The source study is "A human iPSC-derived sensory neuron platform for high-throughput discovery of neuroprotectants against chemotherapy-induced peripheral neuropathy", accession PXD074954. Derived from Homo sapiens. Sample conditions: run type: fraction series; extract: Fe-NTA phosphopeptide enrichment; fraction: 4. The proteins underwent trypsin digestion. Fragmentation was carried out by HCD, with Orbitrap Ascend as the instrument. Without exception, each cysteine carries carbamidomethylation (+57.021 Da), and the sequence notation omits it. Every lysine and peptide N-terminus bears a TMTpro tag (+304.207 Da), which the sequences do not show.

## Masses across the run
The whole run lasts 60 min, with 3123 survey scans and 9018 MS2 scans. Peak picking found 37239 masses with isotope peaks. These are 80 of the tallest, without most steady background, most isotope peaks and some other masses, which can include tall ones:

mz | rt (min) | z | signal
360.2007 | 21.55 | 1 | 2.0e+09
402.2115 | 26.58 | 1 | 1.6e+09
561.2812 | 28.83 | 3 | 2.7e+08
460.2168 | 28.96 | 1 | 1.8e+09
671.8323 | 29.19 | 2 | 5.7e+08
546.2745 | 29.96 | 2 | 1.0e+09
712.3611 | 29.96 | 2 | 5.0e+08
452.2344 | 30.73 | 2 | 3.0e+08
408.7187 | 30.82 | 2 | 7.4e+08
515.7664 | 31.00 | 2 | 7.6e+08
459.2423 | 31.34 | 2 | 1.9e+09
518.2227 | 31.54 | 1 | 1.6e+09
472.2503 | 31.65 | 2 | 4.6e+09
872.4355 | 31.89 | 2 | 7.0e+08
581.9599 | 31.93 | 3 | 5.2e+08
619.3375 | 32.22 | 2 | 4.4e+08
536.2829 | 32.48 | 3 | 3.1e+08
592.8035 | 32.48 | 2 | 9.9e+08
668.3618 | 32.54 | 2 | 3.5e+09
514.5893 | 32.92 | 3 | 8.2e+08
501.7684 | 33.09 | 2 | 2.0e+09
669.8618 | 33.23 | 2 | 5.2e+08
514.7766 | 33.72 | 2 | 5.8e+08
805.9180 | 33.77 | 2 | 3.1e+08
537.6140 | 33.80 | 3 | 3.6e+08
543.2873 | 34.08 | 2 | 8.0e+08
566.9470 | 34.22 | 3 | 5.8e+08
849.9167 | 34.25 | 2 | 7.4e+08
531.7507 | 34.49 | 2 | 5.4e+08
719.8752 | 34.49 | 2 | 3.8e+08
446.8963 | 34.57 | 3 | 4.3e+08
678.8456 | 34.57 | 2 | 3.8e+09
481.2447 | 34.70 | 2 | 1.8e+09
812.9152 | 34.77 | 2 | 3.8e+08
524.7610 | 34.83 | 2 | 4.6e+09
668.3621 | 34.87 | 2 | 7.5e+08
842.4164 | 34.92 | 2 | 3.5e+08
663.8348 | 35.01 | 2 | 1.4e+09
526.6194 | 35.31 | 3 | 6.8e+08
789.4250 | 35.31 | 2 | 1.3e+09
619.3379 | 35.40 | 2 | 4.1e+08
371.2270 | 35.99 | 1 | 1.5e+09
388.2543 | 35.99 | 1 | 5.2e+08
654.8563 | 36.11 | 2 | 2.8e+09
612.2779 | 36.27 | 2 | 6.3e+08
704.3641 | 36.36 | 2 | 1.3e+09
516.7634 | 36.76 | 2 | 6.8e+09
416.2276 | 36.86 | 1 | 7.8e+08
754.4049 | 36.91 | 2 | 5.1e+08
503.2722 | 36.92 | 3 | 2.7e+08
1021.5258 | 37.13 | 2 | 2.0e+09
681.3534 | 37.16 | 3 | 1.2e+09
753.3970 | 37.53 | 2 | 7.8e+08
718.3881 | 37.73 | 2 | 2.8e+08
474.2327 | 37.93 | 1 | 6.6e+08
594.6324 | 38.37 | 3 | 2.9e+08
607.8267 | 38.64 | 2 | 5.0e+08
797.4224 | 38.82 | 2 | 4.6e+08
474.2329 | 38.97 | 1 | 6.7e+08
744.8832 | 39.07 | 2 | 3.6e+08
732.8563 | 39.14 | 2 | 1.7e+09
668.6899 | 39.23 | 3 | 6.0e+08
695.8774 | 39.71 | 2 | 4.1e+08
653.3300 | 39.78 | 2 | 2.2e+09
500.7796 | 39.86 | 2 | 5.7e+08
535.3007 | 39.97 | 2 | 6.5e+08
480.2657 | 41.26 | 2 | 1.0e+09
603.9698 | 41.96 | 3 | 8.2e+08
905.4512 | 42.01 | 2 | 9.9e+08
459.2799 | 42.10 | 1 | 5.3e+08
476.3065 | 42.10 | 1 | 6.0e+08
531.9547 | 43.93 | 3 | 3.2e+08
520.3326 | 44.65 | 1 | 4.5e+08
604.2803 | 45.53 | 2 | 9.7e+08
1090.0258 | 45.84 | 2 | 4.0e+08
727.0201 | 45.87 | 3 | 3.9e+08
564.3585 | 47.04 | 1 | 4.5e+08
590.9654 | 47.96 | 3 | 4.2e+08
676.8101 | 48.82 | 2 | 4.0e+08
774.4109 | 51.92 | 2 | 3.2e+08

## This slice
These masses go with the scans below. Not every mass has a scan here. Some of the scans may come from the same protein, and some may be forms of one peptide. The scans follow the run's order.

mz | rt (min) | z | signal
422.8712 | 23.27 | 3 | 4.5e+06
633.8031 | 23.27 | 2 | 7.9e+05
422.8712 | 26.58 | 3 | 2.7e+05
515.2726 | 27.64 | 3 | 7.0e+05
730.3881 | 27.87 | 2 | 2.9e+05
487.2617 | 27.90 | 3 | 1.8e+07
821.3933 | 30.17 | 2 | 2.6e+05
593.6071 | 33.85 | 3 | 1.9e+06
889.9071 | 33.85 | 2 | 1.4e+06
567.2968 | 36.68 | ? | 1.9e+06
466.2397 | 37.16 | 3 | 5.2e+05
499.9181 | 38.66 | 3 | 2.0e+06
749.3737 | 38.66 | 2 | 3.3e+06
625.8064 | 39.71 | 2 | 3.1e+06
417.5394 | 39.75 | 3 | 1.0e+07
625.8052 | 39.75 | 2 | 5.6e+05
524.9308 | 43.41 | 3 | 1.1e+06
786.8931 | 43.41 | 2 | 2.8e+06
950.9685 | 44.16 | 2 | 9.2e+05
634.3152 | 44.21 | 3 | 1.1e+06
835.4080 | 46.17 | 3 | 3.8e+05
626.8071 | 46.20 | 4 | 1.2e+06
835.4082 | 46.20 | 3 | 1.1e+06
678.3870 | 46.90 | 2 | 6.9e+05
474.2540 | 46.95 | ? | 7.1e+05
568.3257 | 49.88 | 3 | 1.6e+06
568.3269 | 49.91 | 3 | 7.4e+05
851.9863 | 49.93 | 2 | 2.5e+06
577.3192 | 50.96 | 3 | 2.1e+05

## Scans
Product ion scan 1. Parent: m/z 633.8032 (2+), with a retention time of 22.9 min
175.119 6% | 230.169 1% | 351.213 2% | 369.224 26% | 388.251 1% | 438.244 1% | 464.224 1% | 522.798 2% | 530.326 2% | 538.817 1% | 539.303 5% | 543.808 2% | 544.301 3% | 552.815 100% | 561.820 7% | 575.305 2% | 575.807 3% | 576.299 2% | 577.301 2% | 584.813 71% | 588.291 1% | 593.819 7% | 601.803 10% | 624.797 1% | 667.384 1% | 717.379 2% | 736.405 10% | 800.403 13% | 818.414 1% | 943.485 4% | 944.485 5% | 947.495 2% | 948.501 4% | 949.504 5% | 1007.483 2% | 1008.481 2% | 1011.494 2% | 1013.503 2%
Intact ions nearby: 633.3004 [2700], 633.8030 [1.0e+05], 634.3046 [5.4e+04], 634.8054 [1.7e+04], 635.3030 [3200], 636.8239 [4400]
ID: M(+15.99)AAHS(+79.97)PPR
Confidence in the match: 99%
From: Protein tweety homolog 2 (TTYH2, Q9BSA4)
Interpreted peaks: 175.119 y1 | 351.213 y3-H2O | 369.224 y3 | 438.244 y4-H3PO4 | 530.326 b3-CH4SO | 575.305 y5-H3PO4 | 584.813 precursor-H3PO4++ | 601.803 precursor-CH4SO++ | 624.797 precursor-H2O++ | 667.384 b4-CH4SO | 717.379 y7-H3PO4 | 800.403 b5-H3PO4

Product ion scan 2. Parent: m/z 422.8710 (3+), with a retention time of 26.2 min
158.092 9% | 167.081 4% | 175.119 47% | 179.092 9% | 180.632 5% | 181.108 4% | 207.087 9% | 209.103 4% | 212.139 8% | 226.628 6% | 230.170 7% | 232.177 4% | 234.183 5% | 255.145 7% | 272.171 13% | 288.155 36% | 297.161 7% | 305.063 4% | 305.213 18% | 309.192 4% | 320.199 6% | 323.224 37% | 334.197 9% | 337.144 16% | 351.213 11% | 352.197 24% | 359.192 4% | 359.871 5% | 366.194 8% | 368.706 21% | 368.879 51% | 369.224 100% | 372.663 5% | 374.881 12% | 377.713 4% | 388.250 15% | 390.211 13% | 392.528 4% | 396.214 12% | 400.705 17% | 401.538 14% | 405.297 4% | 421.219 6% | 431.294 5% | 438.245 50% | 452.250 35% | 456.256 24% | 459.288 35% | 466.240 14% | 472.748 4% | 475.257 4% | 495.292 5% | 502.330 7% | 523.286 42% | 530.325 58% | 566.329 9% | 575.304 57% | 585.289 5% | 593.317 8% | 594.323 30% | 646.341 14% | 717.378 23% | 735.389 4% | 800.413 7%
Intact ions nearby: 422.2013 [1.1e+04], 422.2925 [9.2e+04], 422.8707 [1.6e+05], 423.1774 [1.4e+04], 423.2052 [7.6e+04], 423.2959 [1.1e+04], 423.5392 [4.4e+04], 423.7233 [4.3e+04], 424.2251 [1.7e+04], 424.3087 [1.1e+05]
ID: M(+15.99)AAHS(+79.97)PPR
Confidence in the match: 99%
From: Protein tweety homolog 2 (TTYH2, Q9BSA4)
Interpreted peaks: 158.092 y1-NH3 | 175.119 y1 | 181.108 int AH-CO | 209.103 int AH | 255.145 y2-NH3 | 272.171 y2 | 288.155 y5-H3PO4++ | 305.063 int HS(+79.97) | 305.213 tag ion | 337.144 y5++ | 351.213 y3-H2O | 352.197 y3-NH3 | 359.192 y7-H3PO4++ | 366.194 b4++ | 369.224 y3 | 372.663 y6++ | 390.211 precursor-H3PO4+++ | 400.705 b5-H3PO4++ | 401.538 precursor-CH4SO+++ | 438.245 y4-H3PO4 | 452.250 b1 | 459.288 b2-CH4SO | 495.292 a2 | 523.286 b2 | 530.325 b3-CH4SO | 566.329 a3 | 575.304 y5-H3PO4 | 594.323 b3 | 646.341 y6-H3PO4 | 717.378 y7-H3PO4

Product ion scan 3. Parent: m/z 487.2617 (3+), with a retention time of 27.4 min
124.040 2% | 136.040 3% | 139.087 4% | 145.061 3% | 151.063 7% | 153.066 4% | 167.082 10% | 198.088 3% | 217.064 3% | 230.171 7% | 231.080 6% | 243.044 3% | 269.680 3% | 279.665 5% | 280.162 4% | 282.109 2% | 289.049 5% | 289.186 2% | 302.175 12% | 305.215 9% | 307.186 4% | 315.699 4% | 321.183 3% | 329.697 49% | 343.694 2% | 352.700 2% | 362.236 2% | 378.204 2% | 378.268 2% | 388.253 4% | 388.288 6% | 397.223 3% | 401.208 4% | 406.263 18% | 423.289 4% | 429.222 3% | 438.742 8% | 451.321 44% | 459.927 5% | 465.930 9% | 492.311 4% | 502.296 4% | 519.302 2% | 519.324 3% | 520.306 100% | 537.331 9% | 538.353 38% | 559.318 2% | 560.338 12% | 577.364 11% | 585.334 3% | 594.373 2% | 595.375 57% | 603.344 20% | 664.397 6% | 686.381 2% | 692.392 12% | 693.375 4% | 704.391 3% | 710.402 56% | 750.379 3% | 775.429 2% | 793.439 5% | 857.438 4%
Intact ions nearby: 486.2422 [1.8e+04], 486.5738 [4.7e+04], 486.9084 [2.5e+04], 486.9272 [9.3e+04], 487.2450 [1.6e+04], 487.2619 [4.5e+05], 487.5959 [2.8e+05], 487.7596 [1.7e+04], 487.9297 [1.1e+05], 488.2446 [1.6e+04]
ID: GVECDGSK
Confidence in the match: 95%
From: Zinc finger imprinted 3 (ZIM3, Q96PE6)
Interpreted peaks: 269.680 y2++ | 289.186 y3-H2O++ | 305.215 tag ion | 362.236 b1 | 451.321 y1 | 538.353 y2 | 577.364 y3-H2O | 595.375 y3 | 692.392 y4-H2O | 693.375 y4-NH3 | 710.402 y4 | 750.379 b4

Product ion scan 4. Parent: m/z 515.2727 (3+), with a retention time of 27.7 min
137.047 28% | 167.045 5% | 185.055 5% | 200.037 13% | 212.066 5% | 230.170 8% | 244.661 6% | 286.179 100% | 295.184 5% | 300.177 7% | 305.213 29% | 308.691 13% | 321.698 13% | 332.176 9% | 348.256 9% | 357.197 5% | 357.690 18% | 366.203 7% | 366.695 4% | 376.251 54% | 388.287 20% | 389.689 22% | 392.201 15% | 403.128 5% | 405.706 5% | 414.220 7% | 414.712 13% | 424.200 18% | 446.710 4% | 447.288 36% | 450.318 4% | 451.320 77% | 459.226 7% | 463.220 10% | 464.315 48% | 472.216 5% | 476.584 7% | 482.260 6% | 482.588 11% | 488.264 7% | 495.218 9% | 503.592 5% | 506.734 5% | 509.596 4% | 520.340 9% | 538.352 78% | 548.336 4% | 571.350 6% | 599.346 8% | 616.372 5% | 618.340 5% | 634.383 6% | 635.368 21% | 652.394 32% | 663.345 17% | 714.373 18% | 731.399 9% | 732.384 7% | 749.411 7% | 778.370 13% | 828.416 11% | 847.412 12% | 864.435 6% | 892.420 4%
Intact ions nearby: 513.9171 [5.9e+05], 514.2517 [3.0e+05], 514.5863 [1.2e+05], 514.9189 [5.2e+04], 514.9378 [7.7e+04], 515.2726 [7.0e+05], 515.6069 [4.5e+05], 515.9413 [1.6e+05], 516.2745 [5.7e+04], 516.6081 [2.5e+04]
ID: AAS(-18.01)M(+15.99)DNNSK
Confidence in the match: 90%
From: Forkhead box protein O1 (FOXO1, Q12778)
Interpreted peaks: 305.213 tag ion | 348.256 a1 | 376.251 b1 | 403.128 int AS(-18.01)M(+15.99)D | 447.288 b2 | 451.320 y1 | 509.596 precursor-NH3+++ | 520.340 y2-H2O | 538.352 y2 | 599.346 b4-CH4SO | 634.383 y3-H2O | 635.368 y3-NH3 | 652.394 y3 | 663.345 b4 | 714.373 b5-CH4SO | 749.411 y4-NH3 | 778.370 b5 | 828.416 b6-CH4SO | 864.435 y5-NH3 | 892.420 b6

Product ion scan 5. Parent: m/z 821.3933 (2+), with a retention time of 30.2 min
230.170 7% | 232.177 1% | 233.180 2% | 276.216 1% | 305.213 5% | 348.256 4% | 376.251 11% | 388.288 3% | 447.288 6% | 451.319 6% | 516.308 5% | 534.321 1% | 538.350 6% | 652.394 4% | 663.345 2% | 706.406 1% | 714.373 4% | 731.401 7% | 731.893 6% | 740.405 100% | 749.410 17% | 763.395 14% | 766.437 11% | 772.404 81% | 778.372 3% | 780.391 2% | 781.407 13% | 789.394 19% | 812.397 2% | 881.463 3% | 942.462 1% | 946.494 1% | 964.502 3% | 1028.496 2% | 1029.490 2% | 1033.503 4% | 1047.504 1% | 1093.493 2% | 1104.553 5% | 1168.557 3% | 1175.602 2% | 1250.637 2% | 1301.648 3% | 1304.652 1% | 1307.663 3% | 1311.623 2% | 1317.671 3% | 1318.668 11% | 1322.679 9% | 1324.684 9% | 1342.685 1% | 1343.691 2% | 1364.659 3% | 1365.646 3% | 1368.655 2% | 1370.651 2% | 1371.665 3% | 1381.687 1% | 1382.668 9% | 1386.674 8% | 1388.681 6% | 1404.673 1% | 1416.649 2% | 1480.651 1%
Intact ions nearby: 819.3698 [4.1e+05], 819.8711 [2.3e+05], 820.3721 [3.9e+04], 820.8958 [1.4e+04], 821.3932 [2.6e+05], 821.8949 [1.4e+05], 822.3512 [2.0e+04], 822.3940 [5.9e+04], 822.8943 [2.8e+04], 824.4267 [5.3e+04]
Compared with scan 4, the neutral mass is about 97.98 Da heavier. Recurring here: scan 4's b1, b2, y1, y2 and y3.
ID: AAS(+79.97)M(+15.99)DNNSK
Confidence in the match: 99%
From: Forkhead box protein O1 (FOXO1, Q12778)
Interpreted peaks: 305.213 tag ion | 348.256 a1 | 376.251 b1 | 447.288 b2 | 451.319 y1 | 516.308 b3-H3PO4 | 538.350 y2 | 652.394 y3 | 663.345 b4-H3PO4 | 749.410 y4-NH3 | 766.437 y4 | 772.404 precursor-H3PO4++ | 778.372 b5-H3PO4 | 789.394 precursor-CH4SO++ | 881.463 y5 | 964.502 y6-CH4SO | 1028.496 y6 | 1093.493 b8-H3PO4 | 1168.557 y8-H3PO4

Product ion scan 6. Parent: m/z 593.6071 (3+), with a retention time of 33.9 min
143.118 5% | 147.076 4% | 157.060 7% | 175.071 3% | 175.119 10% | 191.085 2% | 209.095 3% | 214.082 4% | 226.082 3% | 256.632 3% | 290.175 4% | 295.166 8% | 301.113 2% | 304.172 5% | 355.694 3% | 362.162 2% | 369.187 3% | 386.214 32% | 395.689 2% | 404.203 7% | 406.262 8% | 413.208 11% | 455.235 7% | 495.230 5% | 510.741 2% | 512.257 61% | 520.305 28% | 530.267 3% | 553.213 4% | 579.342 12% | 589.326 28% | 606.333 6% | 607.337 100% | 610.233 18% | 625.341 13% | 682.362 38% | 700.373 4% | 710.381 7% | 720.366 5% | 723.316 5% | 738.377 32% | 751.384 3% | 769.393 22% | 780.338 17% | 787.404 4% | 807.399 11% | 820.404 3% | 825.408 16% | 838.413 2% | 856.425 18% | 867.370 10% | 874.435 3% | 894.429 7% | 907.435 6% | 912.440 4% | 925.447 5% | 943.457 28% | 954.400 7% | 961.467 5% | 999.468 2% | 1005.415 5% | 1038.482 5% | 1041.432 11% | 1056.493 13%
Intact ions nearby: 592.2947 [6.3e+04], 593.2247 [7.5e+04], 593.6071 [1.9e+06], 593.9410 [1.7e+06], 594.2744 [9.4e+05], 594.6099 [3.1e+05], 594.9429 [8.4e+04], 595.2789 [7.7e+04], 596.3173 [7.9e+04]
ID: TNSMSSSGLGS(+79.97)PNR
Confidence in the match: 99%
From: CCR4-NOT transcription complex subunit 2 (CNOT2, Q9NZN8)
Interpreted peaks: 147.076 int SS-CO | 157.060 int SS-H2O | 175.071 int SS | 175.119 y1 | 256.632 y5-H3PO4++ | 362.162 y6++ | 369.187 y3-NH3 | 386.214 y3 | 406.262 b1 | 455.235 y4-H3PO4 | 512.257 y5-H3PO4 | 520.305 b2 | 553.213 y4 | 579.342 a3 | 589.326 b3-H2O | 607.337 b3 | 610.233 y5 | 625.341 y6-H3PO4 | 682.362 y7-H3PO4 | 710.381 a4 | 720.366 b4-H2O | 723.316 y6 | 738.377 b4 | 769.393 y8-H3PO4 | 780.338 y7 | 807.399 b5-H2O | 825.408 b5 | 856.425 y9-H3PO4 | 867.370 y8 | 894.429 b6-H2O | 912.440 b6 | 943.457 y10-H3PO4 | 954.400 y9 | 999.468 b7 | 1038.482 b8-H2O | 1041.432 y10 | 1056.493 b8

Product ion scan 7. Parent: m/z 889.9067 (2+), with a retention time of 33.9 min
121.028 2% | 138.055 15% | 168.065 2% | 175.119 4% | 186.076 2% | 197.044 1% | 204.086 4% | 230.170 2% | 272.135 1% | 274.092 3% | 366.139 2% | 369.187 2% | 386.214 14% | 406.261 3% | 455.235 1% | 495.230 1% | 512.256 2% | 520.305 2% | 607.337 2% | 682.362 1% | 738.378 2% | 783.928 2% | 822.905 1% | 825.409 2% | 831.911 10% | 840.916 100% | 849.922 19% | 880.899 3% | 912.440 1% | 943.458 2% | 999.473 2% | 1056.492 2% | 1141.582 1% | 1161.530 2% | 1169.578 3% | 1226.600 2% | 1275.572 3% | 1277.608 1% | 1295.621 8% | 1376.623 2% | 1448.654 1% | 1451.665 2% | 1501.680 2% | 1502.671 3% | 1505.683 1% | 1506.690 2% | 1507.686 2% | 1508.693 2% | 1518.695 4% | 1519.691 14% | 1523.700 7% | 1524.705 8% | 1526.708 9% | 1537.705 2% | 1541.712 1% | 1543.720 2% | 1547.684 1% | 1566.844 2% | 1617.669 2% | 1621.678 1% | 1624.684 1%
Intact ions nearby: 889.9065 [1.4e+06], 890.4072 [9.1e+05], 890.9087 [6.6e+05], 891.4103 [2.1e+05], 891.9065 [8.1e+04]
The same neutral mass as scan 6, in a different charge state and at about the same time. Recurring here: scan 6's b3, b4, b5, b6, b7, b8, y1 and y3.
ID: TNSMSSSGLGS(+79.97)PNR
Confidence in the match: 99%
From: CCR4-NOT transcription complex subunit 2 (CNOT2, Q9NZN8)
Interpreted peaks: 175.119 y1 | 272.135 y2-NH3 | 369.187 y3-NH3 | 386.214 y3 | 406.261 b1 | 455.235 y4-H3PO4 | 512.256 y5-H3PO4 | 520.305 b2 | 607.337 b3 | 682.362 y7-H3PO4 | 738.378 b4 | 825.409 b5 | 840.916 precursor-H3PO4++ | 880.899 precursor-H2O++ | 912.440 b6 | 943.458 y10-H3PO4 | 999.473 b7 | 1056.492 b8 | 1141.582 a9 | 1161.530 y12-H3PO4 | 1169.578 b9 | 1226.600 b10 | 1275.572 y13-H3PO4 | 1295.621 b11-H3PO4

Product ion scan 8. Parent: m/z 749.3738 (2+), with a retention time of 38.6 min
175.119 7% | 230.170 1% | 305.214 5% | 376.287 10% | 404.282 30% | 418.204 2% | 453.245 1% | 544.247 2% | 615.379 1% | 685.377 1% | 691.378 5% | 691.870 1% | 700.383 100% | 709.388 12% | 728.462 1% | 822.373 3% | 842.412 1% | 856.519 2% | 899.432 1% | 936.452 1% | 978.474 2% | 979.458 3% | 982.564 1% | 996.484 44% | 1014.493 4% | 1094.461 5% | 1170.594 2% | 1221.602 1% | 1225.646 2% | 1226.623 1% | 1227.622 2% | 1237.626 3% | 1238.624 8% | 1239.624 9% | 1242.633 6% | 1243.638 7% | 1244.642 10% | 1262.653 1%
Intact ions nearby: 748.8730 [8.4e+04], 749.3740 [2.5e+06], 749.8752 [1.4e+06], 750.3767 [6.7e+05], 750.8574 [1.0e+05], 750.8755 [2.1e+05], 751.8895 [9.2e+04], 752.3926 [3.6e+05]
ID: VPGGLQGS(+79.97)QDR
Confidence in the match: 99%
From: YLP motif-containing protein 1 (YLPM1, P49750)
Interpreted peaks: 175.119 y1 | 305.214 tag ion | 376.287 a1 | 404.282 b1 | 418.204 y3 | 453.245 int PGGLQ | 544.247 y5-H3PO4 | 615.379 b4 | 700.383 precursor-H3PO4++ | 728.462 b5 | 842.412 y8-H3PO4 | 856.519 b6 | 899.432 y9-H3PO4 | 982.564 b8-H3PO4 | 996.484 y10-H3PO4 | 1094.461 y10 | 1225.646 b10-H3PO4

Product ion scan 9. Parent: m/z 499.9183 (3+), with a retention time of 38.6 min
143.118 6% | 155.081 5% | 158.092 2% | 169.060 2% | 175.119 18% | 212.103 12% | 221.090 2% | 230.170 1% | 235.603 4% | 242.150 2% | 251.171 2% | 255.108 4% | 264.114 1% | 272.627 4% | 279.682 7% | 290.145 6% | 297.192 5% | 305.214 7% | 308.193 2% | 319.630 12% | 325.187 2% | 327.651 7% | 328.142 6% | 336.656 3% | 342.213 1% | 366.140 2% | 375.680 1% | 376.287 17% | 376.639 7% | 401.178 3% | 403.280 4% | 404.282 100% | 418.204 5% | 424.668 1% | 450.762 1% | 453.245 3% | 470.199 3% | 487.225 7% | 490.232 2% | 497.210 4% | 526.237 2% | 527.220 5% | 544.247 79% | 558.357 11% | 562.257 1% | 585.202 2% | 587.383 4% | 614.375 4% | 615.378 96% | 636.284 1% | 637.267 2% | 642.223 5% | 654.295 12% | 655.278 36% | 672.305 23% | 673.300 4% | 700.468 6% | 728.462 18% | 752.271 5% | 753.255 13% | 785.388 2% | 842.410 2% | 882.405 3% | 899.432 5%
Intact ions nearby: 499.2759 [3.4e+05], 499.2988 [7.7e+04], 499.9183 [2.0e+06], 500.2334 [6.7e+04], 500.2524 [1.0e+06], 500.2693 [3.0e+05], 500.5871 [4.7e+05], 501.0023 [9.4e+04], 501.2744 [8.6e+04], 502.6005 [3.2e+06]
Same neutral mass as scan 8, at another charge and at about the same time. Shared peaks include that scan's b1, b4, b5, y1 and y3.
ID: VPGGLQGS(+79.97)QDR
Confidence in the match: 99%
From: YLP motif-containing protein 1 (YLPM1, P49750)
Interpreted peaks: 155.081 int PG | 158.092 y1-NH3 | 175.119 y1 | 212.103 int PGG | 242.150 int LQ | 272.627 y5-H3PO4++ | 290.145 y2 | 305.214 tag ion | 325.187 int PGGL | 336.656 y6-H3PO4++ | 376.287 a1 | 376.639 y6-H2O++ | 401.178 y3-NH3 | 404.282 b1 | 418.204 y3 | 453.245 int PGGLQ | 487.225 y4-H3PO4 | 544.247 y5-H3PO4 | 558.357 b3 | 585.202 y4 | 587.383 a4 | 615.378 b4 | 642.223 y5 | 672.305 y6-H3PO4 | 700.468 a5 | 728.462 b5 | 752.271 y6-H2O | 753.255 y6-NH3 | 785.388 y7-H3PO4 | 842.410 y8-H3PO4 | 899.432 y9-H3PO4

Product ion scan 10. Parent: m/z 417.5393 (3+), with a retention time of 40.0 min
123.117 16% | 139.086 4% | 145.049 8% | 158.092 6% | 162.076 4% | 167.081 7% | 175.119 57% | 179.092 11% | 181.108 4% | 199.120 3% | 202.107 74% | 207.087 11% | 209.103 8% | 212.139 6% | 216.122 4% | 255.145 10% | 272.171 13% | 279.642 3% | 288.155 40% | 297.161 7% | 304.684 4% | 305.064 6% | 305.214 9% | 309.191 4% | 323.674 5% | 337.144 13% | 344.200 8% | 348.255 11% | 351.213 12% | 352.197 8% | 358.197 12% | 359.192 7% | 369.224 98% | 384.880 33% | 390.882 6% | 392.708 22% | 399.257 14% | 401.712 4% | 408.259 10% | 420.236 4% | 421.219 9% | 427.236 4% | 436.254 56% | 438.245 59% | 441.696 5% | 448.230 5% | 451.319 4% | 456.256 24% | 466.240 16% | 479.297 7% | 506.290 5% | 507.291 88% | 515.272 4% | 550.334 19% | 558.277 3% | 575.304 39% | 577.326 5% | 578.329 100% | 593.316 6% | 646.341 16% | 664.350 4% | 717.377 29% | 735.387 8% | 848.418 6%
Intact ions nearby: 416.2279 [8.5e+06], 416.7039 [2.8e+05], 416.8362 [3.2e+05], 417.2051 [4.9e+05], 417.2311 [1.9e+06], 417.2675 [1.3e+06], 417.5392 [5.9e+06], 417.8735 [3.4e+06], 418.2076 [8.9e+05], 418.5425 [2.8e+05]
Compared with scan 2, the neutral mass is about 16.00 Da lighter. Shared peaks include scan 2's y1, y2, y3 and y5++. Shifted by that mass, divided by the ion's charge: that scan's b1 to 436.254, b2 to 507.291, b3 to 578.329, b4++ to 358.197.
ID: MAAHS(+79.97)PPR
Confidence in the match: 99%
From: Protein tweety homolog 2 (TTYH2, Q9BSA4)
Interpreted peaks: 158.092 y1-NH3 | 175.119 y1 | 181.108 int AH-CO | 209.103 int AH | 255.145 y2-NH3 | 272.171 y2 | 288.155 y5-H3PO4++ | 305.064 int HS(+79.97) | 305.214 tag ion | 323.674 y6-H3PO4++ | 337.144 y5++ | 351.213 y3-H2O | 352.197 y3-NH3 | 358.197 b4++ | 359.192 y7-H3PO4++ | 369.224 y3 | 384.880 precursor-H3PO4+++ | 392.708 b5-H3PO4++ | 408.259 a1 | 436.254 b1 | 438.245 y4-H3PO4 | 441.696 b5++ | 479.297 a2 | 507.291 b2 | 550.334 a3 | 575.304 y5-H3PO4 | 578.329 b3 | 646.341 y6-H3PO4 | 717.377 y7-H3PO4

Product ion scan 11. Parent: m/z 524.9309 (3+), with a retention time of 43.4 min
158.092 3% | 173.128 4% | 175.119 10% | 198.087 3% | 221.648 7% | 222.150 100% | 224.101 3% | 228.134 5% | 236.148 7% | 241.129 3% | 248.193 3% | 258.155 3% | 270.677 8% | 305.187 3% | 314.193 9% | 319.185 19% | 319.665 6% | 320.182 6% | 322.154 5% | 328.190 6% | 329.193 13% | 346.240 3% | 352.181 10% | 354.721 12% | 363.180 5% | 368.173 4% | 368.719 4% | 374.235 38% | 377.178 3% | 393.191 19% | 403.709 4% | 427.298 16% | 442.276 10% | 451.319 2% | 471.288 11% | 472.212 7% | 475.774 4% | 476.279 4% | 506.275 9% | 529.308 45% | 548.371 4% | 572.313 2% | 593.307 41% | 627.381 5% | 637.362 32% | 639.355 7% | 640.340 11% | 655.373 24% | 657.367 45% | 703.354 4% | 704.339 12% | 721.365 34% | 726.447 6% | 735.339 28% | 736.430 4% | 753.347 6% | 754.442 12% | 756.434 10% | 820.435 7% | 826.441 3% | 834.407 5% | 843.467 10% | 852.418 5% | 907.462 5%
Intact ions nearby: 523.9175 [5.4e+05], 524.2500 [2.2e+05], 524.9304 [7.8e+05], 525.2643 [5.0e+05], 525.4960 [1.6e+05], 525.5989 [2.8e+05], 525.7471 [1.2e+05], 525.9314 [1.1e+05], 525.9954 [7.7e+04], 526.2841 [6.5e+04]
ID: S(+79.97)PPSVQSLAM(+15.99)R
Confidence in the match: 99%
From: Histone-lysine N-methyltransferase EHMT2 (EHMT2, Q96KQ7)
Interpreted peaks: 158.092 y1-NH3 | 175.119 y1 | 258.155 y2-CH4SO | 322.154 y2 | 329.193 y3-CH4SO | 352.181 y6-H2O++ | 393.191 y3 | 442.276 y4-CH4SO | 471.288 b2-H3PO4 | 472.212 b1 | 506.275 y4 | 529.308 y5-CH4SO | 593.307 y5 | 655.373 b4-H3PO4 | 657.367 y6-CH4SO | 703.354 y6-H2O | 704.339 y6-NH3 | 721.365 y6 | 735.339 b4-H2O | 753.347 b4 | 754.442 b5-H3PO4 | 756.434 y7-CH4SO | 820.435 y7 | 834.407 b5-H2O | 843.467 y8-CH4SO | 852.418 b5 | 907.462 y8

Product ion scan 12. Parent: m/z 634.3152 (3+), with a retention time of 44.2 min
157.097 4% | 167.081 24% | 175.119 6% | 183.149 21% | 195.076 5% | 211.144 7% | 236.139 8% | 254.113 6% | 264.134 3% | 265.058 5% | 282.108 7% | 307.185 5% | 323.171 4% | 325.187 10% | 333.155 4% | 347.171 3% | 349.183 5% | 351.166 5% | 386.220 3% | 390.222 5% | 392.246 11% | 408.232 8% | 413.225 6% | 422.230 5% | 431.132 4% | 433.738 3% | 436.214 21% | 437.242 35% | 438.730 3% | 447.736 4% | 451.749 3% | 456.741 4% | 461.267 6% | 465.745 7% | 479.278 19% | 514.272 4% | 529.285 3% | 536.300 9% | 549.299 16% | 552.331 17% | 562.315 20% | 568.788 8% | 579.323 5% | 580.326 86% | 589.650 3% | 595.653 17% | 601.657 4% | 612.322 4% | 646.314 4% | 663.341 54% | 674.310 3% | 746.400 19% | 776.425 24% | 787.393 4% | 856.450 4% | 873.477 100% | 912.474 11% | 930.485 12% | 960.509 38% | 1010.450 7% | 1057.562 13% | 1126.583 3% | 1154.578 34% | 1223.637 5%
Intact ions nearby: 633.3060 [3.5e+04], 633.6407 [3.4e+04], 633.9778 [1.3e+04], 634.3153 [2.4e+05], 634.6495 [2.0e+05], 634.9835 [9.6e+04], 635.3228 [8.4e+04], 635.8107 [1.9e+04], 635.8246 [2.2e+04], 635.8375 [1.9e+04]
ID: SSTPS(+79.97)PSPLNLSSSR
Confidence in the match: 99%
From: Zinc finger E-box-binding homeobox 1 (ZEB1, P37275)
Interpreted peaks: 175.119 y1 | 183.149 int PL-CO | 211.144 int PL | 265.058 int PS(+79.97) | 323.171 y6-H2O++ | 325.187 int PLN | 349.183 y3 | 392.246 b1 | 436.214 y4 | 437.242 y8++ | 461.267 b2-H2O | 479.278 b2 | 529.285 y10++ | 549.299 y5 | 552.331 a3 | 562.315 b3-H2O | 580.326 b3 | 601.657 precursor-H3PO4+++ | 612.322 y12-H3PO4++ | 646.314 y6-NH3 | 663.341 y6 | 746.400 b5-H3PO4 | 776.425 y7 | 856.450 y8-NH3 | 873.477 y8 | 930.485 b7-H3PO4 | 960.509 y9 | 1010.450 b7-H2O | 1057.562 y10 | 1126.583 y11-H3PO4 | 1223.637 y12-H3PO4

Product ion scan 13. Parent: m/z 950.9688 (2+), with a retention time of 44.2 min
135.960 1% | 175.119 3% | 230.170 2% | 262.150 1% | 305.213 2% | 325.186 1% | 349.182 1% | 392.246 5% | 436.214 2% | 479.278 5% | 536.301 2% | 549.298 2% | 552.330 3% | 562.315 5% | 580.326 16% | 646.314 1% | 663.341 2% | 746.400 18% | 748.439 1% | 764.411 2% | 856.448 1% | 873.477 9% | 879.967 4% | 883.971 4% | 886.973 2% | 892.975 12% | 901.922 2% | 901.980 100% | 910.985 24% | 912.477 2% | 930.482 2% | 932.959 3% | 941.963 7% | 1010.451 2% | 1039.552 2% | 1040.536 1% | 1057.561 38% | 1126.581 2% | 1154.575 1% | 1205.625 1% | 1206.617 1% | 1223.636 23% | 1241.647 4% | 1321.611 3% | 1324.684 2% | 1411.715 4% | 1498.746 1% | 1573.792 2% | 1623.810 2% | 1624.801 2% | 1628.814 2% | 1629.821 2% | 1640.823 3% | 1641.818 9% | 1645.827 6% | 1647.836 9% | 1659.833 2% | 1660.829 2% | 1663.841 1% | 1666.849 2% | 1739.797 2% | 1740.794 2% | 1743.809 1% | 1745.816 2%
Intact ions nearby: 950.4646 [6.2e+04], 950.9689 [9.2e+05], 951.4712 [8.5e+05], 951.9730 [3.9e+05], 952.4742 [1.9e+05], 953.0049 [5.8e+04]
The same neutral mass as scan 12, in a different charge state and at about the same time. The peaks in common include scan 12's b3, y1, y3, y4, y5, y6, y8 and y10.
ID: SSTPS(+79.97)PSPLNLSSSR
Confidence in the match: 98%
From: Zinc finger E-box-binding homeobox 1 (ZEB1, P37275)
Interpreted peaks: 175.119 y1 | 262.150 y2 | 305.213 tag ion | 325.186 int PLN | 349.182 y3 | 392.246 b1 | 436.214 y4 | 479.278 b2 | 549.298 y5 | 552.330 a3 | 562.315 b3-H2O | 580.326 b3 | 646.314 y6-NH3 | 663.341 y6 | 746.400 b5-H3PO4 | 856.448 y8-NH3 | 873.477 y8 | 901.980 precursor-H3PO4++ | 930.482 b7-H3PO4 | 941.963 precursor-H2O++ | 1010.451 b7-H2O | 1039.552 y10-H2O | 1040.536 y10-NH3 | 1057.561 y10 | 1126.581 y11-H3PO4 | 1223.636 y12-H3PO4 | 1321.611 y12 | 1324.684 y13-H3PO4 | 1411.715 y14-H3PO4

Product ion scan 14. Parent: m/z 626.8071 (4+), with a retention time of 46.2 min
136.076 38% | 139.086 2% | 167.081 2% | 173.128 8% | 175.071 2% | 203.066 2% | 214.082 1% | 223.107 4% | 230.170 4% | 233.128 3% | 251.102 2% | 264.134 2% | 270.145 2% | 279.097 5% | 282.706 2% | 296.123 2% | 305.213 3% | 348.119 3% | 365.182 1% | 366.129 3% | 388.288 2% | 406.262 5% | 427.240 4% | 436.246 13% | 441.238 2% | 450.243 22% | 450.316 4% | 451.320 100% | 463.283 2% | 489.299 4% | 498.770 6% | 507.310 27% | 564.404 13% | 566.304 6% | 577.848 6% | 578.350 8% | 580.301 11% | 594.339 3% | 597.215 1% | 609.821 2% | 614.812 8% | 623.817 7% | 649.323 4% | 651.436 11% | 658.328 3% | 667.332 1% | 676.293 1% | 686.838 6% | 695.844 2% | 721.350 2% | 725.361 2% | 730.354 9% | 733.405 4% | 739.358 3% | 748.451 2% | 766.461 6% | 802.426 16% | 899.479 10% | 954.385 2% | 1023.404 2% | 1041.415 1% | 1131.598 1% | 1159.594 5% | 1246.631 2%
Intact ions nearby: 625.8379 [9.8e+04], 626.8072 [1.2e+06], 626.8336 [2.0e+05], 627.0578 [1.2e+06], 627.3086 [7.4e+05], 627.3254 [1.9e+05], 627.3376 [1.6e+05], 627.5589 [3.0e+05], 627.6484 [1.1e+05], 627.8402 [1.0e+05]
ID: TTPES(+79.97)PPYSSGSYDSIK
Confidence in the match: 99%
From: Nucleolar protein 4-like (NOL4L, Q96MY1)
Interpreted peaks: 136.076 immonium Y | 175.071 int SS | 203.066 int DS | 223.107 int YS-CO | 251.102 int YS | 279.097 int YD | 282.706 y2++ | 305.213 tag ion | 348.119 int SYD-H2O | 366.129 int SYD | 406.262 b1 | 451.320 y1 | 489.299 b2-H2O | 507.310 b2 | 564.404 y2 | 651.436 y3 | 733.405 b4 | 748.451 y4-H2O | 766.461 y4 | 802.426 b5-H3PO4 | 899.479 b6-H3PO4 | 1159.594 b8-H3PO4 | 1246.631 b9-H3PO4

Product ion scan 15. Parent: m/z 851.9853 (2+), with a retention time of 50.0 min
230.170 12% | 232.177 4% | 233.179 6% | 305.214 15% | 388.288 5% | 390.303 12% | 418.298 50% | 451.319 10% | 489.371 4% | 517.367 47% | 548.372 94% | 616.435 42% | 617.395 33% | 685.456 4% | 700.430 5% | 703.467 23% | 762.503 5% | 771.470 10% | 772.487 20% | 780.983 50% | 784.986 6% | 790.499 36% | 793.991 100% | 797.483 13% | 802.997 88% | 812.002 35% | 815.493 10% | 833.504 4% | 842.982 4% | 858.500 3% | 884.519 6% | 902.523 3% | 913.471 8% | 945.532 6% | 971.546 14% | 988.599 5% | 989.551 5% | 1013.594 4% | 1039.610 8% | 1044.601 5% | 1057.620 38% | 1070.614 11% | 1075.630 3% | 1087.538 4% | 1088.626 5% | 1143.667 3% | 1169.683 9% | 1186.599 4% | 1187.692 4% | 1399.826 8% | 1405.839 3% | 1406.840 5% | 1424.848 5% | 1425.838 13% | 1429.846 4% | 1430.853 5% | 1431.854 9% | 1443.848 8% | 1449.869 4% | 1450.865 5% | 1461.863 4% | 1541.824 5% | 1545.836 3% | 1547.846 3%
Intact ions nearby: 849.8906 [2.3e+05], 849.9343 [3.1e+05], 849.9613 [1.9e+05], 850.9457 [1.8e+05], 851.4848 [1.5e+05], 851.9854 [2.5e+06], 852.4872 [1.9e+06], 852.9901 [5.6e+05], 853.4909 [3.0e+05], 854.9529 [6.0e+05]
ID: LVVSSPTS(+79.97)PK
Confidence in the match: 99%
From: Pleckstrin homology domain-containing family M member 1 (PLEKHM1, Q9Y4G2)
Interpreted peaks: 305.214 tag ion | 390.303 a1 | 418.298 b1 | 451.319 y1 | 489.371 a2 | 517.367 b2 | 548.372 y2 | 616.435 b3 | 617.395 y3-H3PO4 | 685.456 b4-H2O | 703.467 b4 | 762.503 a5 | 772.487 b5-H2O | 790.499 b5 | 802.997 precursor-H3PO4++ | 815.493 y5-H3PO4 | 842.982 precursor-H2O++ | 902.523 y6-H3PO4 | 913.471 y5 | 988.599 b7 | 989.551 y7-H3PO4 | 1057.620 b8-H3PO4 | 1087.538 y7 | 1088.626 y8-H3PO4 | 1186.599 y8 | 1187.692 y9-H3PO4

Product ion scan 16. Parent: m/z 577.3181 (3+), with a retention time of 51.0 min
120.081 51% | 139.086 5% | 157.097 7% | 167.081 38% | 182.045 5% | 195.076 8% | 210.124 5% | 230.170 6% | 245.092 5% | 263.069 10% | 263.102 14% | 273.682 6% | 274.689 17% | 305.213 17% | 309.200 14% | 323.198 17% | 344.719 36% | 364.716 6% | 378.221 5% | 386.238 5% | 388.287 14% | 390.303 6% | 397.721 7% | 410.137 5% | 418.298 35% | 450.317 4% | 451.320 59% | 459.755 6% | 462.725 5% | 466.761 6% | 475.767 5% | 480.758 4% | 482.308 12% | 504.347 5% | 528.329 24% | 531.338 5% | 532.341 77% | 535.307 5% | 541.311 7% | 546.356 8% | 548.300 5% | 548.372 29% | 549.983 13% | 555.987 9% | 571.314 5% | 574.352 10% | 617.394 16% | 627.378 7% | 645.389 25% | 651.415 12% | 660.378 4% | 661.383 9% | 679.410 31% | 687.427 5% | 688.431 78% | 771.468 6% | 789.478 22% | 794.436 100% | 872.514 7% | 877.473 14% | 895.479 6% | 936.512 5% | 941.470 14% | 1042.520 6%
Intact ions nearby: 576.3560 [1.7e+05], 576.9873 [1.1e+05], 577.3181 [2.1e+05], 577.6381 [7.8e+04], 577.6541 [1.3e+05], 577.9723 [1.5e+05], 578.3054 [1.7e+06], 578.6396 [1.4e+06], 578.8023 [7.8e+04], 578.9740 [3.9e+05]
ID: LNFDM(+15.99)TAS(-18.01)PK
Confidence in the match: 90%
From: MYND-type zinc finger-containing chromatin reader ZMYND8 (ZMYND8, Q9ULU4)
Interpreted peaks: 120.081 immonium F | 139.086 int S(-18.01)P-CO | 167.081 int S(-18.01)P | 263.069 int DM(+15.99) | 263.102 int FD | 274.689 y2++ | 305.213 tag ion | 309.200 y3++ | 344.719 y4++ | 386.238 y5-H2O++ | 390.303 a1 | 410.137 int FDM(+15.99) | 418.298 b1 | 451.320 y1 | 459.755 y6-H2O++ | 504.347 a2 | 532.341 b2 | 548.372 y2 | 555.987 precursor-CH4SO+++ | 571.314 precursor-H2O+++ | 617.394 y3 | 651.415 a3 | 679.410 b3 | 688.431 y4 | 771.468 y5-H2O | 789.478 y5 | 794.436 b4 | 872.514 y6-CH4SO | 877.473 b5-CH4SO | 936.512 y6 | 941.470 b5 | 1042.520 b6

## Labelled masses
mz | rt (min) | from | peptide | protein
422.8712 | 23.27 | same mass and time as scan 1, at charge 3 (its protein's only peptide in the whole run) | M(+15.99)AAHS(+79.97)PPR | TTYH2 (rests on one peptide)
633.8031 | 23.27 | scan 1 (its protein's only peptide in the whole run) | M(+15.99)AAHS(+79.97)PPR | TTYH2 (rests on one peptide)
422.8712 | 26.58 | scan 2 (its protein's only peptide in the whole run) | M(+15.99)AAHS(+79.97)PPR | TTYH2 (rests on one peptide)
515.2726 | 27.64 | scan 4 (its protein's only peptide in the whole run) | AAS(-18.01)M(+15.99)DNNSK | FOXO1 (rests on one peptide)
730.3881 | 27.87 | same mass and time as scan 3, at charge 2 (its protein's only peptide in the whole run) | GVECDGSK | ZIM3 (rests on one peptide)
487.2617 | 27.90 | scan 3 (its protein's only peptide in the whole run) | GVECDGSK | ZIM3 (rests on one peptide)
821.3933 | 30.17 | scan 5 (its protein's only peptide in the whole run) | AAS(+79.97)M(+15.99)DNNSK | FOXO1 (rests on one peptide)
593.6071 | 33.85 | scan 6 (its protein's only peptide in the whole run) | TNSMSSSGLGS(+79.97)PNR | CNOT2 (rests on one peptide)
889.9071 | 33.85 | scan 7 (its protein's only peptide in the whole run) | TNSMSSSGLGS(+79.97)PNR | CNOT2 (rests on one peptide)
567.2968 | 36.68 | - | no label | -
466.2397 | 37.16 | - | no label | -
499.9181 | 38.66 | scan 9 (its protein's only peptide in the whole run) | VPGGLQGS(+79.97)QDR | YLPM1 (rests on one peptide)
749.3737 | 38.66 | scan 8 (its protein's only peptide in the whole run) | VPGGLQGS(+79.97)QDR | YLPM1 (rests on one peptide)
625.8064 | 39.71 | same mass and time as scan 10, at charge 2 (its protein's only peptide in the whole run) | MAAHS(+79.97)PPR | TTYH2 (rests on one peptide)
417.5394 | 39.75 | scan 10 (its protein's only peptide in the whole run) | MAAHS(+79.97)PPR | TTYH2 (rests on one peptide)
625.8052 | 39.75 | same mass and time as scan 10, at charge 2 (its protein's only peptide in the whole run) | MAAHS(+79.97)PPR | TTYH2 (rests on one peptide)
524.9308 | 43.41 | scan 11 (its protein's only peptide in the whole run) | S(+79.97)PPSVQSLAM(+15.99)R | EHMT2 (rests on one peptide)
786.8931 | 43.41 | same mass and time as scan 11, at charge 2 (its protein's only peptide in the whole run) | S(+79.97)PPSVQSLAM(+15.99)R | EHMT2 (rests on one peptide)
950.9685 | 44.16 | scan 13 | SSTPS(+79.97)PSPLNLSSSR | ZEB1
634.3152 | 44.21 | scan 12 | SSTPS(+79.97)PSPLNLSSSR | ZEB1
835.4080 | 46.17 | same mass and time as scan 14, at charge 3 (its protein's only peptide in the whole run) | TTPES(+79.97)PPYSSGSYDSIK | NOL4L (rests on one peptide)
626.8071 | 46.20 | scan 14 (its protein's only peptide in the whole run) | TTPES(+79.97)PPYSSGSYDSIK | NOL4L (rests on one peptide)
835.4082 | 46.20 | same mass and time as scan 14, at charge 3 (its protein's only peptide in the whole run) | TTPES(+79.97)PPYSSGSYDSIK | NOL4L (rests on one peptide)
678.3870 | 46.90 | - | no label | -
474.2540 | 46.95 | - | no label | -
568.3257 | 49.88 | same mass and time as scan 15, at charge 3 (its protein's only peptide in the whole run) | LVVSSPTS(+79.97)PK | PLEKHM1 (rests on one peptide)
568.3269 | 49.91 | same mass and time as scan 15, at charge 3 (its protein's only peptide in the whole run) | LVVSSPTS(+79.97)PK | PLEKHM1 (rests on one peptide)
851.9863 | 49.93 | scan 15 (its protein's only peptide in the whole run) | LVVSSPTS(+79.97)PK | PLEKHM1 (rests on one peptide)
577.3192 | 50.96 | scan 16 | LNFDM(+15.99)TAS(-18.01)PK | ZMYND8